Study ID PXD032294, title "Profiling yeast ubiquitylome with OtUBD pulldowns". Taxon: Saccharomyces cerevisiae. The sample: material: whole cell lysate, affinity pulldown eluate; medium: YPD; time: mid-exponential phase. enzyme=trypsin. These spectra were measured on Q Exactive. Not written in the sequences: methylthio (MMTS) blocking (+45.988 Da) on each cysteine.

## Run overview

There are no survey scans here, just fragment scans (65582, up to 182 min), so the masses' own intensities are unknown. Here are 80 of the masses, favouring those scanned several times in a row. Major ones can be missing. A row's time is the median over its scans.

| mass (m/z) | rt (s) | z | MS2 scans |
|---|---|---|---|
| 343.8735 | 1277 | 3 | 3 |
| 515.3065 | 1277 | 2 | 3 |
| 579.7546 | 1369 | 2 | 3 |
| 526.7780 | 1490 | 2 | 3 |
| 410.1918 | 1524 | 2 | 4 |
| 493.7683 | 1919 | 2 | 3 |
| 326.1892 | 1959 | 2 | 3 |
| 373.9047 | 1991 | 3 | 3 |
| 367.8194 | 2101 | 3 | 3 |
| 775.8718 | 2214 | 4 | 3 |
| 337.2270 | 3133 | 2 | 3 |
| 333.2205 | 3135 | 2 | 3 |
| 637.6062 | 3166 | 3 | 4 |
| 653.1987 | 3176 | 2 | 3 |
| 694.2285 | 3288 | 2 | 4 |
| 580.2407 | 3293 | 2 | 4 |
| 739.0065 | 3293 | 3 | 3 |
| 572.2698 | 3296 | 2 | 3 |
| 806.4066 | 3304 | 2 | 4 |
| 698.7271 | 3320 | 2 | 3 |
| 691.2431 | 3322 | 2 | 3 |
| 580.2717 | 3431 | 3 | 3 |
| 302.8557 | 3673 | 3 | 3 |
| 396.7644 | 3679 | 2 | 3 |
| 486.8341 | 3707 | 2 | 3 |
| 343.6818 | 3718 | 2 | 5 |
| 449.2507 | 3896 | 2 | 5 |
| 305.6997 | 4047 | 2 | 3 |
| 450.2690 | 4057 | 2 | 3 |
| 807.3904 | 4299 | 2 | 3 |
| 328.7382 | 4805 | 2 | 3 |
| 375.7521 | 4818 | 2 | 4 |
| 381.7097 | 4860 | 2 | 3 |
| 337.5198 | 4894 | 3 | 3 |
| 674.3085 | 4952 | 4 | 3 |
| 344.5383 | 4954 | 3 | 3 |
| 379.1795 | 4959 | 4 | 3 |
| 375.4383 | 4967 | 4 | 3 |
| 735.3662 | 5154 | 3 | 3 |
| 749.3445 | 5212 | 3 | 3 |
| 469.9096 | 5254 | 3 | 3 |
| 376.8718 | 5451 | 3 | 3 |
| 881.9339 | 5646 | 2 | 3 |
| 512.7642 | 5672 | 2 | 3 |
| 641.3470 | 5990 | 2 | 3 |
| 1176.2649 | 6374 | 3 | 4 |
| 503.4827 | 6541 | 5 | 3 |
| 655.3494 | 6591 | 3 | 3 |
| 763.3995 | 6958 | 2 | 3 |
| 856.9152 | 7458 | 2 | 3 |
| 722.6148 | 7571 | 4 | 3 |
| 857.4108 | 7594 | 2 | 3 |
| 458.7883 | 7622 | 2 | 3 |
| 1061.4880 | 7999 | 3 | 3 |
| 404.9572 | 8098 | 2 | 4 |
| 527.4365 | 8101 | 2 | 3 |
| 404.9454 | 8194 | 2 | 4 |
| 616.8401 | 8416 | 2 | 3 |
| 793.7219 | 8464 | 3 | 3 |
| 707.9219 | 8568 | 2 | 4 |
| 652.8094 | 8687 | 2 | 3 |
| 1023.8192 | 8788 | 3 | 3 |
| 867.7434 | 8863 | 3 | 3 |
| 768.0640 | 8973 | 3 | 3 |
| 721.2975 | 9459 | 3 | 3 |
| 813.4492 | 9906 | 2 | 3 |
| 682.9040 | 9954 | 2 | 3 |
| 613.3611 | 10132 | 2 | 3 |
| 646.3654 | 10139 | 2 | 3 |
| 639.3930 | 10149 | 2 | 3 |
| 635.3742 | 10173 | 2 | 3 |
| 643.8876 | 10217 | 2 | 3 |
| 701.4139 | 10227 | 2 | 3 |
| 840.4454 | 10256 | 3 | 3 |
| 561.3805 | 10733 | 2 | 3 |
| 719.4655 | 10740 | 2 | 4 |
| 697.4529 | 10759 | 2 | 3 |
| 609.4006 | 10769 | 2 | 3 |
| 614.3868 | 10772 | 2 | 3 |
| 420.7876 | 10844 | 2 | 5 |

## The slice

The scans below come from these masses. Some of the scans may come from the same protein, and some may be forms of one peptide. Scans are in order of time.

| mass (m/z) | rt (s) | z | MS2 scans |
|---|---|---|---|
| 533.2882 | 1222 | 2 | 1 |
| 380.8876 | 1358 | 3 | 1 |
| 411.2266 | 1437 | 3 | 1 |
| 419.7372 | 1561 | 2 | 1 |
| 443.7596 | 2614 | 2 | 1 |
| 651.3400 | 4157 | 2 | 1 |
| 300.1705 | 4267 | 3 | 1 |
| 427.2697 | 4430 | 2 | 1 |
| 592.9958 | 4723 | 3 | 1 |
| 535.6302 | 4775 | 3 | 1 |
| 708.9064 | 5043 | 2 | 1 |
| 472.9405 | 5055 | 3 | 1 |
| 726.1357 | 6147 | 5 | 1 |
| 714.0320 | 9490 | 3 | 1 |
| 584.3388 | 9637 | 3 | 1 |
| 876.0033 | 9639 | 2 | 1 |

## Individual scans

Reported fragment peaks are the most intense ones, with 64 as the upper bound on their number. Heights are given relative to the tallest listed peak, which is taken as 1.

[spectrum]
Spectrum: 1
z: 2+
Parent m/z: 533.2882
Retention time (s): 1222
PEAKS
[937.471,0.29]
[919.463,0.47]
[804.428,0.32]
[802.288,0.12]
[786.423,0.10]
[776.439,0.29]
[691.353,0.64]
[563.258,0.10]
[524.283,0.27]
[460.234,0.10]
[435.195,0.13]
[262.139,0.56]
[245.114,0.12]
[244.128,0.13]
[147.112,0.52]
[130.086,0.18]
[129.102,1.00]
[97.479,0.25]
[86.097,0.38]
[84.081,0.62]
Marked peaks: 147.112 is y1+ +K | 262.139 is y2+ +D | 435.195 is b3+ +YRD | 563.258 is b5+ +AG | 691.353 is b6+ +K | 804.428 is b7+ +I | 919.463 is b8+ +D | 460.234 is b8++ | 129.102 is y1-H2O+ | 130.086 is y1-NH3+ | 244.128 is y2-H2O+ | 245.114 is y2-NH3+ | 786.423 is b7-H2O+ | 776.439 is a7+ | 524.283 is precursor-H2O++ | 84.081 is imm. K-NH3 | 86.097 is imm. L/I
Proposed sequence: YRDAGKIDK (0.99)
From: Large ribosomal subunit protein eL19A (RPL19A, P0CX82)

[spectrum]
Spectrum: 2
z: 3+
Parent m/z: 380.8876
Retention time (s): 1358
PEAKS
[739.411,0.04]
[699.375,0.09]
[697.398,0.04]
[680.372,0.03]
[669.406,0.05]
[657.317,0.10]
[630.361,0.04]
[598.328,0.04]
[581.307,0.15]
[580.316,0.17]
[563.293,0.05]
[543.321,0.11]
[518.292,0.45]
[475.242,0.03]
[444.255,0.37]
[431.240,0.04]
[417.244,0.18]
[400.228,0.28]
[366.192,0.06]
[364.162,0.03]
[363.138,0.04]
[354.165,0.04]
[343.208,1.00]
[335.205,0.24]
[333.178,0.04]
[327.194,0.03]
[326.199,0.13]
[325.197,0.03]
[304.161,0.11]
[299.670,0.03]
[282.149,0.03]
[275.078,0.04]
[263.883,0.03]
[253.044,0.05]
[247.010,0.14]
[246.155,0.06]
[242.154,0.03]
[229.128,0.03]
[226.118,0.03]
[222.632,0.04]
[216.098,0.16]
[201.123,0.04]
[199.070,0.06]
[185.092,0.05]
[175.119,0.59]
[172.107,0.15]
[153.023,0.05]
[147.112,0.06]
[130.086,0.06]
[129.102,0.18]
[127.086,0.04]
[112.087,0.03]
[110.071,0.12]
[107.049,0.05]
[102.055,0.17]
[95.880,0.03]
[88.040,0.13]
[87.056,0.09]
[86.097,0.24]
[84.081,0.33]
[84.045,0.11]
Marked peaks: 175.119 is y1+ +R | 246.155 is y2+ +A | 343.208 is y3+ +P | 172.107 is y3++ | 444.255 is y4+ +T | 222.632 is y4++ | 543.321 is y5+ +V | 630.361 is y6+ +S | 598.328 is b5+ | 299.670 is b5++ | 697.398 is b6+ +V | 229.128 is y2-NH3+ | 325.197 is y3-H2O+ | 580.316 is b5-H2O+ | 581.307 is b5-NH3+ | 680.372 is b6-NH3+ | 669.406 is a6+ | 84.045 is imm. E-H2O | 84.081 is imm. K-NH3 | 102.055 is imm. E | 112.087 is imm. R-NH3
Proposed sequence: KREPSVTPAR (0.99)
From: Protein SLA2 (SLA2, P33338)

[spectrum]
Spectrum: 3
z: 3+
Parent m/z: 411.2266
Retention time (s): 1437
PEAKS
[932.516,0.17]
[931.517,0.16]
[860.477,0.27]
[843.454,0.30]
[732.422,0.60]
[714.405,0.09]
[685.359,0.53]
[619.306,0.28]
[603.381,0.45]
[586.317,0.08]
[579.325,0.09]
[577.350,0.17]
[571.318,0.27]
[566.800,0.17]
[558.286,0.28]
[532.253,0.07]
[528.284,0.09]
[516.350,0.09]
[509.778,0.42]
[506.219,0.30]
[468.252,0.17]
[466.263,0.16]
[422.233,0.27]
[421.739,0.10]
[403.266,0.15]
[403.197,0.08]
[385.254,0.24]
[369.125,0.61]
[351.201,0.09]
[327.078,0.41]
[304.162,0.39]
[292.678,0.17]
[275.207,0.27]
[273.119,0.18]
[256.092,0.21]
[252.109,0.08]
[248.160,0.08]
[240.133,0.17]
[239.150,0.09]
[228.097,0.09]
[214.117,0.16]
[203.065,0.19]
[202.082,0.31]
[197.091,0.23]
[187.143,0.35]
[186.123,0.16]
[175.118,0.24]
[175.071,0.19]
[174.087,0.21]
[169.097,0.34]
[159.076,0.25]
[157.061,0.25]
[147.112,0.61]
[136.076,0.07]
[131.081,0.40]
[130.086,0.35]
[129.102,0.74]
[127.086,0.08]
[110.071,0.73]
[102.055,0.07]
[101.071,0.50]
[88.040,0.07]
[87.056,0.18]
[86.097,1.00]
Marked peaks: 147.112 is y1+ +K | 275.207 is y2+ +K | 403.266 is y3+ +Q | 516.350 is y4+ +I | 603.381 is y5+ +S | 732.422 is y6+ +E | 860.477 is y7+ +Q | 931.517 is y8+ +A | 466.263 is y8++ | 509.778 is y9++ +S | 566.800 is y10++ +N | 214.117 is b2+ +VN | 129.102 is y1-H2O+ | 130.086 is y1-NH3+ | 385.254 is y3-H2O+ | 843.454 is y7-NH3+ | 421.739 is y7-H2O++ | 422.233 is y7-NH3++ | 558.286 is y10-NH3++ | 197.091 is b2-NH3+ | 186.123 is a2+ | 273.119 is internal NSA | 86.097 is imm. L/I | 87.056 is imm. N | 101.071 is imm. Q | 102.055 is imm. E | 932.516 is y8+ isotope
Proposed sequence: VNSAQESIQKK (0.99)
From: Protein SLA2 (SLA2, P33338)

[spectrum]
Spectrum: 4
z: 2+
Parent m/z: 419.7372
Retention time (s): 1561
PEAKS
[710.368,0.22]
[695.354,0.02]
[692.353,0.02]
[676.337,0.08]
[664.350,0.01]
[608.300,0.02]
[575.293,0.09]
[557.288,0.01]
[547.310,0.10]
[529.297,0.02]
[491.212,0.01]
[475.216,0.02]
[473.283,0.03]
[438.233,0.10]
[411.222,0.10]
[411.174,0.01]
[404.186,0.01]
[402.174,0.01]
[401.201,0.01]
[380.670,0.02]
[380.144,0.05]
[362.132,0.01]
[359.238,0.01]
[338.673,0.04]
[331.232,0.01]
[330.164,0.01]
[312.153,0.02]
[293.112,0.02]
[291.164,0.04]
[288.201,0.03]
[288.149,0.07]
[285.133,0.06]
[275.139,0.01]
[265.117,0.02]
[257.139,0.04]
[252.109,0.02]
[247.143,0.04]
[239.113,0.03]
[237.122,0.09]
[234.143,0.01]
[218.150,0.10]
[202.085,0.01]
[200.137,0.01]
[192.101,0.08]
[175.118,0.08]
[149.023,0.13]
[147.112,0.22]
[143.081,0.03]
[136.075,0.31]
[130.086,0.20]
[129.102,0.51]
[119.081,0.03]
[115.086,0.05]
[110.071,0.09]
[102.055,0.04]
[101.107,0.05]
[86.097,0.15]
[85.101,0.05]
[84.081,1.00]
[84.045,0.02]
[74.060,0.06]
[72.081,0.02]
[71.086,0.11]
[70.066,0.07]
Marked peaks: 147.112 is y1+ +K | 218.150 is y2+ +A | 331.232 is y3+ +L | 547.310 is y5+ +ES | 710.368 is y6+ +Y | 692.353 is b6+ | 129.102 is y1-H2O+ | 130.086 is y1-NH3+ | 200.137 is y2-H2O+ | 529.297 is y5-H2O+ | 275.139 is b2-NH3+ | 404.186 is b3-NH3+ | 491.212 is b4-NH3+ | 101.107 is a1+ | 411.222 is precursor-NH3++ | 312.153 is internal ESL-H2O | 330.164 is internal ESL | 362.132 is internal YES-H2O | 380.144 is internal YES | 401.201 is internal ESLA | 84.045 is imm. E-H2O | 84.081 is imm. K-NH3 | 86.097 is imm. L/I | 102.055 is imm. E | 136.075 is imm. Y
Proposed sequence: KYESLAK (0.98)
From: Protein SLA2 (SLA2, P33338)
Likely co-fragmented peptide: YTHFGSK, charge 2, m/z 420.21; its peaks: 234.143 is y2+ | 265.117 is b2+ | 291.164 is y3+ | 402.174 is b3+ | 438.233 is y4+ | 575.293 is y5+ | 676.337 is y6+

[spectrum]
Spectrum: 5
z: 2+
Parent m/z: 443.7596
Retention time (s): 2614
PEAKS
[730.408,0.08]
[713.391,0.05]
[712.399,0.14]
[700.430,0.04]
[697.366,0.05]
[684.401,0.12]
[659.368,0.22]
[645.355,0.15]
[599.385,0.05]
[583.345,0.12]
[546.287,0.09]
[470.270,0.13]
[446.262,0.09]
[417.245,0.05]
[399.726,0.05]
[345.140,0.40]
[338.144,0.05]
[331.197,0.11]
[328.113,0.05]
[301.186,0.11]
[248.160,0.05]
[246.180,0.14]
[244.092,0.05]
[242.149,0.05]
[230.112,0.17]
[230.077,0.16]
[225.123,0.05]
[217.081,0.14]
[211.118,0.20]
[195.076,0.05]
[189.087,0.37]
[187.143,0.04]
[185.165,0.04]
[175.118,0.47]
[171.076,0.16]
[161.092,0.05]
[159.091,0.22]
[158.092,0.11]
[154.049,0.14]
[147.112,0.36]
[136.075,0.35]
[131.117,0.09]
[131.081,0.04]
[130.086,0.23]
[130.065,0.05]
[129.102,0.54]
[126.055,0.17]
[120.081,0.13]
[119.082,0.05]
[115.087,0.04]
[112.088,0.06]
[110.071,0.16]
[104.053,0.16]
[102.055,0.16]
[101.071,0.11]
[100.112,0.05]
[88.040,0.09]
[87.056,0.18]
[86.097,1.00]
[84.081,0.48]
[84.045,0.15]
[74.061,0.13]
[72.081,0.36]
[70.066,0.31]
Marked peaks: 175.118 is y1+ +R | 417.245 is y3+ +LE | 546.287 is y4+ +E | 659.368 is y5+ +L | 470.270 is b4+ | 712.399 is b6+ +LE | 158.092 is y1-NH3+ | 399.726 is y6-NH3++ | 211.118 is b2-NH3+ | 684.401 is a6+ | 84.045 is imm. E-H2O | 86.097 is imm. L/I | 102.055 is imm. E | 112.088 is imm. R-NH3
Proposed sequence: ARLELER (0.99)
From: Protein SLA2 (SLA2, P33338)

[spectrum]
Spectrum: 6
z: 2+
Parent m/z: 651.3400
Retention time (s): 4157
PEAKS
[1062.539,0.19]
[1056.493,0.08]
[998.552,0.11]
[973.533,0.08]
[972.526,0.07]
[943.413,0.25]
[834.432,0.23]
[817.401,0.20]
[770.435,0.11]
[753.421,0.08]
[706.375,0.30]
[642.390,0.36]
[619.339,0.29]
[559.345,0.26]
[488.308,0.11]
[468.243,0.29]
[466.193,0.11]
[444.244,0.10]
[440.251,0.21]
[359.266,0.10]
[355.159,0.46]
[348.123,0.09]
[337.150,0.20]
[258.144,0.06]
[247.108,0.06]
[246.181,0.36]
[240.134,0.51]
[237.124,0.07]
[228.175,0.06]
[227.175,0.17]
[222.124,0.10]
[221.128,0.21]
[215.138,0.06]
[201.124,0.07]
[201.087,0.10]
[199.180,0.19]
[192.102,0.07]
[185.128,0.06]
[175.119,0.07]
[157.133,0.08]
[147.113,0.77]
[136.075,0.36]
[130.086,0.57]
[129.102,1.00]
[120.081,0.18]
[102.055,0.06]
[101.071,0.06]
Marked peaks: 147.113 is y1+ +K | 246.181 is y2+ +V | 359.266 is y3+ +L | 488.308 is y4+ +E | 559.345 is y5+ +A | 706.375 is y6+ +M(+15.99) | 834.432 is y7+ +Q | 1062.539 is y9+ +DL | 240.134 is b2+ +(-17.03)-QK | 355.159 is b3+ +D | 468.243 is b4+ +L | 943.413 is b8+ | 1056.493 is b9+ +L | 129.102 is y1-H2O+ | 130.086 is y1-NH3+ | 770.435 is y7-CH4SO+ | 817.401 is y7-NH3+ | 998.552 is y9-CH4SO+ | 222.124 is b2-H2O+ | 337.150 is b3-H2O+ | 440.251 is a4+ | 619.339 is precursor-CH4SO++ | 201.087 is internal AE | 348.123 is internal M(+15.99)AE | 101.071 is imm. Q | 102.055 is imm. E
Proposed sequence: (-17.03)-QKDLQM(+15.99)AELVK (0.99)
From: Protein SLA2 (SLA2, P33338)

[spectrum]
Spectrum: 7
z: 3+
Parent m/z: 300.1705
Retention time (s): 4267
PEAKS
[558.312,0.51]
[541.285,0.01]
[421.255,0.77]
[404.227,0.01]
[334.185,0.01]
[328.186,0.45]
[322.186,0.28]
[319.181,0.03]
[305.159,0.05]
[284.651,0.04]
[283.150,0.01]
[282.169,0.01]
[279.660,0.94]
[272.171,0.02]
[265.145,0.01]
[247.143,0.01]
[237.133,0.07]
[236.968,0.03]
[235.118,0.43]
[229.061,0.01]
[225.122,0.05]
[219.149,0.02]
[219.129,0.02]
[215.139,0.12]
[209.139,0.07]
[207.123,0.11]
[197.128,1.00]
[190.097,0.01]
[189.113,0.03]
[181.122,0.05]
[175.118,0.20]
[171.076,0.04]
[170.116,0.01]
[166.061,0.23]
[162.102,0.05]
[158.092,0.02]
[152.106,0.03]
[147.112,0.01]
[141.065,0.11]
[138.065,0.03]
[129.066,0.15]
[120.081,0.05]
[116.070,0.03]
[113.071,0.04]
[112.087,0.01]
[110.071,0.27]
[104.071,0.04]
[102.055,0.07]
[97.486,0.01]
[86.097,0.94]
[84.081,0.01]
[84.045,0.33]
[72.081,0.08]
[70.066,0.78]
Marked peaks: 175.118 is y1+ +R | 322.186 is y2+ +F | 421.255 is y3+ +V | 558.312 is y4+ +H | 279.660 is y4++ | 328.186 is y5++ +P | 219.129 is y5+++ | 158.092 is y1-NH3+ | 305.159 is y2-NH3+ | 404.227 is y3-NH3+ | 541.285 is y4-NH3+ | 225.122 is b2-H2O+ | 102.055 is a1+ | 215.139 is a2+ | 207.123 is internal PH-CO | 209.139 is internal HV-CO | 219.149 is internal VF-CO | 235.118 is internal PH | 237.133 is internal HV | 247.143 is internal VF | 334.185 is internal PHV | 70.066 is imm. P | 72.081 is imm. V | 84.045 is imm. E-H2O | 86.097 is imm. L/I | 110.071 is imm. H | 112.087 is imm. R-NH3 | 120.081 is imm. F
Proposed sequence: ELPHVFR picked at isotope +1 (0.99)
From: 60S ribosome subunit biogenesis protein NIP7 (NIP7, Q08962)

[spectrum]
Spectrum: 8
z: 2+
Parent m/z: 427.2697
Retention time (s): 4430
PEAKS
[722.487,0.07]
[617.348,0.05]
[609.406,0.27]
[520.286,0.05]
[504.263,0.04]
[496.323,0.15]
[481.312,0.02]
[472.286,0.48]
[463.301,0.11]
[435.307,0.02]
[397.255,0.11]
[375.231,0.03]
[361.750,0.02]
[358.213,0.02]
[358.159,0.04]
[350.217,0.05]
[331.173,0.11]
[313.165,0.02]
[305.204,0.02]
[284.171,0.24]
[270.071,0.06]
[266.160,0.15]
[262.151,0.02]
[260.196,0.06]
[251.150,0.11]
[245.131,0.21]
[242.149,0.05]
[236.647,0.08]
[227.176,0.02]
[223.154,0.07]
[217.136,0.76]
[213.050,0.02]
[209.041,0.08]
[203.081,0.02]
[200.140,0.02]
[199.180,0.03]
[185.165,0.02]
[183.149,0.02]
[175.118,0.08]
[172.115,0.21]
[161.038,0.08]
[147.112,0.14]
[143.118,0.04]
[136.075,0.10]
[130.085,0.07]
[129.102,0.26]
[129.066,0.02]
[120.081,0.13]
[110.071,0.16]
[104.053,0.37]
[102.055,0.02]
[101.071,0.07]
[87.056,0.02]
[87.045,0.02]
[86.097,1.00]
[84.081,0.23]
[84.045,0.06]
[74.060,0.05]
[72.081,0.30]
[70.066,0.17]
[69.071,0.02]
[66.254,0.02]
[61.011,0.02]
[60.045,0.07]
Marked peaks: 147.112 is y1+ +K | 284.171 is y2+ +H | 397.255 is y3+ +L | 496.323 is y4+ +V | 609.406 is y5+ +I | 305.204 is y5++ | 722.487 is y6+ +L | 361.750 is y6++ | 245.131 is b2+ +ML | 358.213 is b3+ +I | 129.102 is y1-H2O+ | 130.085 is y1-NH3+ | 266.160 is y2-H2O+ | 217.136 is a2+ | 199.180 is internal LI-CO | 223.154 is internal LH-CO | 227.176 is internal LI | 251.150 is internal LH | 350.217 is internal VLH | 463.301 is internal IVLH | 72.081 is imm. V | 84.081 is imm. K-NH3 | 86.097 is imm. L/I | 104.053 is imm. M | 110.071 is imm. H
Proposed sequence: MLIVLHK (0.99)
From: Protein SLA2 (SLA2, P33338)

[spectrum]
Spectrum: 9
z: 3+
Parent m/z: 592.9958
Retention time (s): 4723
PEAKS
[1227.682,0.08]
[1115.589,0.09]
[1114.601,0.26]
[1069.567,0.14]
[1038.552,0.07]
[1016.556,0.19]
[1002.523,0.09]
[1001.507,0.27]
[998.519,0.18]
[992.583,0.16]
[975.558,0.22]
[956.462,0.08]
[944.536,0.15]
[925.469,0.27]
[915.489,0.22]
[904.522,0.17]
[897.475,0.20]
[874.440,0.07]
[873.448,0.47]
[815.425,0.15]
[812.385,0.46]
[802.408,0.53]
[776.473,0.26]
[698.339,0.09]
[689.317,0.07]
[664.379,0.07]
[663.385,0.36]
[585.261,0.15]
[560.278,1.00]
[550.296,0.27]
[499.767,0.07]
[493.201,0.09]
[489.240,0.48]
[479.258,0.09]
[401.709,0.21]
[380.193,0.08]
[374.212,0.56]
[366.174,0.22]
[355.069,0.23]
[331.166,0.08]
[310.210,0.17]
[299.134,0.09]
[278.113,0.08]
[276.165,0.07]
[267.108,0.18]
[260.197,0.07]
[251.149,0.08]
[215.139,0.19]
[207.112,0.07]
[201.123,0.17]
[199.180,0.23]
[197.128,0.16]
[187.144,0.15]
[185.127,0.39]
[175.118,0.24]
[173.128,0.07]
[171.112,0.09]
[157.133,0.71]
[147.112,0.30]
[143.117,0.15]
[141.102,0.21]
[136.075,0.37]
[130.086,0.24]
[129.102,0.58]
Marked peaks: 175.118 is y1+ +R | 374.212 is y3+ +AQ | 489.240 is y4+ +D | 560.278 is y5+ +A | 802.408 is y6+ +K(+114.04) | 401.709 is y6++ | 873.448 is y7+ +A | 1001.507 is y8+ +Q | 1114.601 is y9+ +I | 1227.682 is y10+ +I | 185.127 is b2+ +AL | 550.296 is b5+ +VEH | 663.385 is b6+ +I | 776.473 is b7+ +I | 904.522 is b8+ +Q | 975.558 is b9+ +A | 157.133 is a2+ | 251.149 is internal HI | 267.108 is internal EH | 366.174 is internal VEH | 380.193 is internal EHI | 479.258 is internal LVEH
Proposed sequence: ALVEHIIQAK(+114.04)ADAQR (0.90)
From: Large ribosomal subunit protein eL19A (RPL19A, P0CX82)

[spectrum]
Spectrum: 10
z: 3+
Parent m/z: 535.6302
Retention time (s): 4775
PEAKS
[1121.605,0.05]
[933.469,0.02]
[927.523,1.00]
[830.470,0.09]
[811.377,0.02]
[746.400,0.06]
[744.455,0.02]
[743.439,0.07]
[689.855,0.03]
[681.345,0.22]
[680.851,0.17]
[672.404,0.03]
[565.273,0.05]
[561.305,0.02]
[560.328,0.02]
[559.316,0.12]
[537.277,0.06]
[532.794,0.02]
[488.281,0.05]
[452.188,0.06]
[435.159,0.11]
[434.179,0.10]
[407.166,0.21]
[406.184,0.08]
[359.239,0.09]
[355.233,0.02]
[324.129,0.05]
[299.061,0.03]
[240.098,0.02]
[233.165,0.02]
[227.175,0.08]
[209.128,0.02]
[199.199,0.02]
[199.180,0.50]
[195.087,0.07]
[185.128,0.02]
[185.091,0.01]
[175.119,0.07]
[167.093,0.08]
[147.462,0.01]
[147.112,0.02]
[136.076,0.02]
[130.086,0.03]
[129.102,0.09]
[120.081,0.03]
Marked peaks: 175.119 is y1+ +R | 359.239 is y3+ +AI | 488.281 is y4+ +E | 559.316 is y5+ +A | 672.404 is y6+ +L | 743.439 is y7+ +A | 830.470 is y8+ +S | 927.523 is y9+ +P | 532.794 is y10++ +H | 1121.605 is y11+ +G | 561.305 is y11++ | 689.855 is y13++ +QE | 746.400 is y14++ +I | 227.175 is b2+ +II | 355.233 is b3+ +Q | 933.469 is b9+ | 680.851 is y13-H2O++ | 681.345 is y13-NH3++ | 199.180 is a2+ | 167.093 is internal GH-CO | 185.091 is internal PS | 185.128 is internal AL | 195.087 is internal GH | 324.129 is internal EGH | 452.188 is internal QEGH
Proposed sequence: IIQEGHPSALAEAIR (0.99)
From: Protein SLA2 (SLA2, P33338)

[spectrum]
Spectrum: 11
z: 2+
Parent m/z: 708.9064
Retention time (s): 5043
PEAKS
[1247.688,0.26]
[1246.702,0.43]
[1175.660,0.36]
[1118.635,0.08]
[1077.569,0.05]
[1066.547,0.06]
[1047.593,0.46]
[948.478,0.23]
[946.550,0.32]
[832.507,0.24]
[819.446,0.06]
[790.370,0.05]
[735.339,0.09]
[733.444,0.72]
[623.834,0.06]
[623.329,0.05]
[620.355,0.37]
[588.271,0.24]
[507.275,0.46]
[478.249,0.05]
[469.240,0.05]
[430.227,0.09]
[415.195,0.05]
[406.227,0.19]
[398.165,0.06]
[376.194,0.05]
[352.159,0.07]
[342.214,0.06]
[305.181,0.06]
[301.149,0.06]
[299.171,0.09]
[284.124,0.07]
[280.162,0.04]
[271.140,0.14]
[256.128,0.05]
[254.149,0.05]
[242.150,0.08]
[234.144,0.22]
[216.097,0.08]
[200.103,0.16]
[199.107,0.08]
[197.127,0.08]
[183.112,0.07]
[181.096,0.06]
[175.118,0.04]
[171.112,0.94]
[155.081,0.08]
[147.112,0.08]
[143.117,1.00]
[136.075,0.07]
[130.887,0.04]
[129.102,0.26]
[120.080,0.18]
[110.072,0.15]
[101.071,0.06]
Marked peaks: 147.112 is y1+ +K | 234.144 is y2+ +S | 305.181 is y3+ +A | 406.227 is y4+ +T | 507.275 is y5+ +T | 620.355 is y6+ +I | 733.444 is y7+ +L | 832.507 is y8+ +V | 946.550 is y9+ +N | 1047.593 is y10+ +T | 1118.635 is y11+ +A | 1175.660 is y12+ +G | 1246.702 is y13+ +A | 171.112 is b2+ +AV | 242.150 is b3+ +A | 299.171 is b4+ +G | 129.102 is y1-H2O+ | 143.117 is a2+ | 200.103 is internal AGA | 216.097 is internal TN | 301.149 is internal AGAT
Proposed sequence: AVAGATNVLITTASK (0.99)
From: Protein SLA2 (SLA2, P33338)

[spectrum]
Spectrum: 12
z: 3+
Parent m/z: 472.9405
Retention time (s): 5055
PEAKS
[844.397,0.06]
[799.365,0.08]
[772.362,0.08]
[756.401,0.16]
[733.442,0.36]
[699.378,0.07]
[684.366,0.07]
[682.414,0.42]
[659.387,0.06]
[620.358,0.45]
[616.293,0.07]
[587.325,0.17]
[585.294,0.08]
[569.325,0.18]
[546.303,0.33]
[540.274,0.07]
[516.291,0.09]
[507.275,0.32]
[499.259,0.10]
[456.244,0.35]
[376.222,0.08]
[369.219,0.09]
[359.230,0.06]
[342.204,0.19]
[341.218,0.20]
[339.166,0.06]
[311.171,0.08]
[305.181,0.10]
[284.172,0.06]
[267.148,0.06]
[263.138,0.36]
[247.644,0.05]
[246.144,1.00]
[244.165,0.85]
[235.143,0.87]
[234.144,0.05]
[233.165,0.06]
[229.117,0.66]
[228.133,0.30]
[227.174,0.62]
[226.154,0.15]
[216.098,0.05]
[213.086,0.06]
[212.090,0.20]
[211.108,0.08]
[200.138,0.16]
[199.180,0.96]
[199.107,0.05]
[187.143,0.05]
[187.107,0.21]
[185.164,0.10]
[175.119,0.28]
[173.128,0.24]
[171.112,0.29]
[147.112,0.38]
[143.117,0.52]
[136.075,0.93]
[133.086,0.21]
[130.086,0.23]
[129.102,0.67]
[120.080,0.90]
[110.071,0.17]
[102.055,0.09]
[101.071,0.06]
The same neutral mass as scan 11, at another charge and at about the same time. Recurring here: that scan's b2+, y1+, y2+, y3+, y5+, y6+ and y7+.
Marked peaks: 147.112 is y1+ +K | 234.144 is y2+ +S | 305.181 is y3+ +A | 507.275 is y5+ +TT | 620.358 is y6+ +I | 733.442 is y7+ +L | 171.112 is b2+ +AV | 585.294 is b7+ | 684.366 is b8+ +V | 129.102 is y1-H2O+ | 130.086 is y1-NH3+ | 143.117 is a2+
Proposed sequence: AVAGATNVLITTASK (0.99)
From: Protein SLA2 (SLA2, P33338)
Likely co-fragmented peptide: YVILPDPK, charge 2, m/z 472.78; its peaks: 244.165 is y2+ | 263.138 is b2+ | 376.222 is b3+ | 456.244 is y4+ | 569.325 is y5+ | 682.414 is y6+

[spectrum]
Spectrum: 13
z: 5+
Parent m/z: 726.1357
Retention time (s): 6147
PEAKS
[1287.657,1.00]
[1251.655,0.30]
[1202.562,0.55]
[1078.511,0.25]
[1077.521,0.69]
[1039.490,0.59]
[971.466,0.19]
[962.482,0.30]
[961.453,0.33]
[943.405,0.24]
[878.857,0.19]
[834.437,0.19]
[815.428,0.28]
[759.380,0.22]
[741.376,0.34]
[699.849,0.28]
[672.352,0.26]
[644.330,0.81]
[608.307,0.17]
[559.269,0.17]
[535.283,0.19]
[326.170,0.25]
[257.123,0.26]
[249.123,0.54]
Marked peaks: 815.428 is y7+ | 962.482 is y8+ +F | 1077.521 is y9+ +D | 1287.657 is y11+ +PL | 644.330 is y11++ | 608.307 is b6+ | 943.405 is b9+ +MGM(+15.99) | 699.849 is y12-NH3++ | 1039.490 is b10-NH3+ | 249.123 is internal FT | 257.123 is internal QQ | 326.170 is internal PLD
Proposed sequence: SLGNHVMGM(+15.99)IEDDHSTSQQQQPLDFTSEHTLK (0.30); SLGNHVM(+15.99)GMIEDDHSTSQQQQPLDFTSEHTLK (0.30)
Localization is not certain.
From: Protein SLA2 (SLA2, P33338), if the peptide is right

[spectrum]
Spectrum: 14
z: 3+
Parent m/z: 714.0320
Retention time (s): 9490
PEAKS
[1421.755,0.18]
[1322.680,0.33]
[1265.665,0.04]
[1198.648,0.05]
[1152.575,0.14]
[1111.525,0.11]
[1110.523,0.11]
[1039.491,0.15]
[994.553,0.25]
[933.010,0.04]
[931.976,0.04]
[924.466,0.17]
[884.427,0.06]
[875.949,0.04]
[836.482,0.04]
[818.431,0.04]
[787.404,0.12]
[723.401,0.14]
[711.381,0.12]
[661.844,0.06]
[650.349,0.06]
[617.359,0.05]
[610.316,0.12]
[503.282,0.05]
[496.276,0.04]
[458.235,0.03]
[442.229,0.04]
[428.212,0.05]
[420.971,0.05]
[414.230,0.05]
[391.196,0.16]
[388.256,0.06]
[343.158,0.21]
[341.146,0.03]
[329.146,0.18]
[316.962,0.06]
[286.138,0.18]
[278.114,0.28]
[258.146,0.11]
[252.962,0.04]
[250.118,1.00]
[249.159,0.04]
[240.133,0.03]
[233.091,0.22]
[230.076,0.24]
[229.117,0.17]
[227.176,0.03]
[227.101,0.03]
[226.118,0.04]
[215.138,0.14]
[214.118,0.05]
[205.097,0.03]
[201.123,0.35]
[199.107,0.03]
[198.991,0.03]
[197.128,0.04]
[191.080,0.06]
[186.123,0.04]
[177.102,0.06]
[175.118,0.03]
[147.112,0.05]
Marked peaks: 147.112 is y1+ +K | 388.256 is y3+ +LQ | 503.282 is y4+ +D | 650.349 is y5+ +F | 787.404 is y6+ +H | 924.466 is y7+ +H | 1039.491 is y8+ +D | 1152.575 is y9+ +I | 1265.665 is y10+ +I | 1322.680 is y11+ +G | 661.844 is y11++ | 1421.755 is y12+ +V | 711.381 is y12++ | 931.976 is y16++ | 278.114 is b2+ +NY | 391.196 is b3+ +I | 258.146 is y2-NH3+ | 250.118 is a2+ | 186.123 is internal NV-CO | 214.118 is internal NV | 227.176 is internal II | 230.076 is internal DN | 329.146 is internal DNV | 343.158 is internal IDN | 428.212 is internal DNVV | 442.229 is internal IDNV
Proposed sequence: NYIDNVVGIIDHHFDLQK (0.99)
From: Polyphosphatase (PPX1, P38698)
Likely co-fragmented peptide: DLGFGTILNFTTK, charge 2, m/z 713.88; its peaks: 229.117 is b2+ | 286.138 is b3+ | 496.276 is y4+ | 610.316 is y5+ | 723.401 is y6+ | 836.482 is y7+ | 994.553 is y9+ | 1198.648 is y11+

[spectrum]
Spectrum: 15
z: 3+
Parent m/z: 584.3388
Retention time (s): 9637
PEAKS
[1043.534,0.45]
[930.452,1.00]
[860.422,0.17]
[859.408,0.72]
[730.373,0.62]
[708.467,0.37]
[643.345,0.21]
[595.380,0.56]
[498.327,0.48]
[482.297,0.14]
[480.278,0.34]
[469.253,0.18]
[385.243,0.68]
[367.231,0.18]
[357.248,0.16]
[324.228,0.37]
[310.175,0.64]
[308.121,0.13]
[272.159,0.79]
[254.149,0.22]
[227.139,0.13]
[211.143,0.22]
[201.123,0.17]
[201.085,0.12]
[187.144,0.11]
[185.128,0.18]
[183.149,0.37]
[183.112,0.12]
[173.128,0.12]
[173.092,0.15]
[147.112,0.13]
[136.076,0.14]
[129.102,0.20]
Marked peaks: 147.112 is y1+ +K | 310.175 is y2+ +Y | 480.278 is y4+ +GI | 643.345 is y5+ +Y | 730.373 is y6+ +S | 859.408 is y7+ +E | 930.452 is y8+ +A | 1043.534 is y9+ +I | 201.123 is b2+ +IS | 272.159 is b3+ +A | 385.243 is b4+ +L | 498.327 is b5+ +I | 595.380 is b6+ +P | 708.467 is b7+ +L | 129.102 is y1-H2O+ | 183.112 is b2-H2O+ | 254.149 is b3-H2O+ | 367.231 is b4-H2O+ | 173.128 is a2+ | 357.248 is a4+ | 173.092 is internal AE-CO | 183.149 is internal IP-CO | 185.128 is internal AL | 201.085 is internal AE | 211.143 is internal IP | 308.121 is internal SYG | 324.228 is internal LIP | 136.076 is imm. Y
Proposed sequence: ISALIPLIAESYGIYK (0.99)
From: Protein SLA2 (SLA2, P33338)

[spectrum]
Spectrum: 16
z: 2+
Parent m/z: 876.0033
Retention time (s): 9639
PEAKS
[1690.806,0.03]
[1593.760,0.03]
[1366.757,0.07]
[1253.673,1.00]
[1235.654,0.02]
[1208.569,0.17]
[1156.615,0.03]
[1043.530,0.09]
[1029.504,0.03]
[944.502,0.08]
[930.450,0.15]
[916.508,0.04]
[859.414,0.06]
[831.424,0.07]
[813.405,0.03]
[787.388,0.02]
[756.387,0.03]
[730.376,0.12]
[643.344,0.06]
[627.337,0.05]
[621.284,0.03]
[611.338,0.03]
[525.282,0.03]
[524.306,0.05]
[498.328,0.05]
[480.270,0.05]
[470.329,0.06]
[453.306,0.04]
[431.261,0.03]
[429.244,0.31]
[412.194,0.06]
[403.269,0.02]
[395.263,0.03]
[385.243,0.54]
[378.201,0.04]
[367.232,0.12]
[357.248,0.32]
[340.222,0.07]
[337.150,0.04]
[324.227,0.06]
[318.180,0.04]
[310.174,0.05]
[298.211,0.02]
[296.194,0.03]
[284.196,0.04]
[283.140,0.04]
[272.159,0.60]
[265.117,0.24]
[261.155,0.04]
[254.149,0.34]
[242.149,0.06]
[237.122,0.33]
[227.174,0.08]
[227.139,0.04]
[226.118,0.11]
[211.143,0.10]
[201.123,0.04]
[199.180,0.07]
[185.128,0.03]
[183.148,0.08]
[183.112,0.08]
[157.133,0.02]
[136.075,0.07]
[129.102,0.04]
Same neutral mass as scan 15, at another charge and at about the same time. The peaks in common include that scan's b4+, b5+, y2+, y5+, y6+, y7+, y8+ and y9+.
Marked peaks: 310.174 is y2+ +YK | 643.344 is y5+ +YGI | 730.376 is y6+ +S | 859.414 is y7+ +E | 930.450 is y8+ +A | 1043.530 is y9+ +I | 1156.615 is y10+ +L | 1253.673 is y11+ +P | 627.337 is y11++ | 1366.757 is y12+ +I | 201.123 is b2+ +IS | 272.159 is b3+ +A | 385.243 is b4+ +L | 498.328 is b5+ +I | 129.102 is y1-H2O+ | 1235.654 is y11-H2O+ | 183.112 is b2-H2O+ | 254.149 is b3-H2O+ | 367.232 is b4-H2O+ | 357.248 is a4+ | 470.329 is a5+ | 157.133 is internal AL-CO | 183.148 is internal IP-CO | 185.128 is internal AL | 199.180 is internal LI-CO | 211.143 is internal IP | 227.174 is internal LI | 298.211 is internal ALI | 324.227 is internal LIP | 395.263 is internal ALIP | 524.306 is internal PLIAE | 611.338 is internal PLIAES | 136.075 is imm. Y
Proposed sequence: ISALIPLIAESYGIYK (0.99)
From: Protein SLA2 (SLA2, P33338)

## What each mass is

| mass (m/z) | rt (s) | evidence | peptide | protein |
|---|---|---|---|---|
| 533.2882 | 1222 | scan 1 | YRDAGKIDK | RPL19A |
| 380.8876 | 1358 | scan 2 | KREPSVTPAR | SLA2 |
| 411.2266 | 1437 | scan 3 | VNSAQESIQKK | SLA2 |
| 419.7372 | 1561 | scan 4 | KYESLAK | SLA2 |
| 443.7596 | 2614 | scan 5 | ARLELER | SLA2 |
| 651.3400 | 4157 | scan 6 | (-17.03)-QKDLQM(+15.99)AELVK | SLA2 |
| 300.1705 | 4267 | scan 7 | ELPHVFR picked at isotope +1 | NIP7 |
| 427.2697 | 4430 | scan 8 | MLIVLHK | SLA2 |
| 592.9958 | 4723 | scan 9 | ALVEHIIQAK(+114.04)ADAQR | RPL19A |
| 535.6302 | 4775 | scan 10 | IIQEGHPSALAEAIR | SLA2 |
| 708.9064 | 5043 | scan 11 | AVAGATNVLITTASK | SLA2 |
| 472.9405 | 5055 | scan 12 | AVAGATNVLITTASK | SLA2 |
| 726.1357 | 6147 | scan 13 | SLGNHVMGM(+15.99)IEDDHSTSQQQQPLDFTSEHTLK (only a guess) | SLA2, if the peptide is right |
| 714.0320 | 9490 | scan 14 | NYIDNVVGIIDHHFDLQK | PPX1 |
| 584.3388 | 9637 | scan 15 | ISALIPLIAESYGIYK | SLA2 |
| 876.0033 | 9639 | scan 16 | ISALIPLIAESYGIYK | SLA2 |

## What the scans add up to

- Scans 1 and 9: 2 peptides of Large ribosomal subunit protein eL19A (RPL19A, P0CX82). These scans cover residues 109-117 and 137-151 of its 189 residues.
- Scans 2, 3, 4, 5, 6, 8, 10, 11, 12, 15 and 16: 9 peptides of Protein SLA2 (SLA2, P33338). These scans cover residues 63-84, 184-199, 280-289, 477-483, 506-516, 525-535, 540-546 and 825-839 of its 968 residues. Scan 13 may belong here too.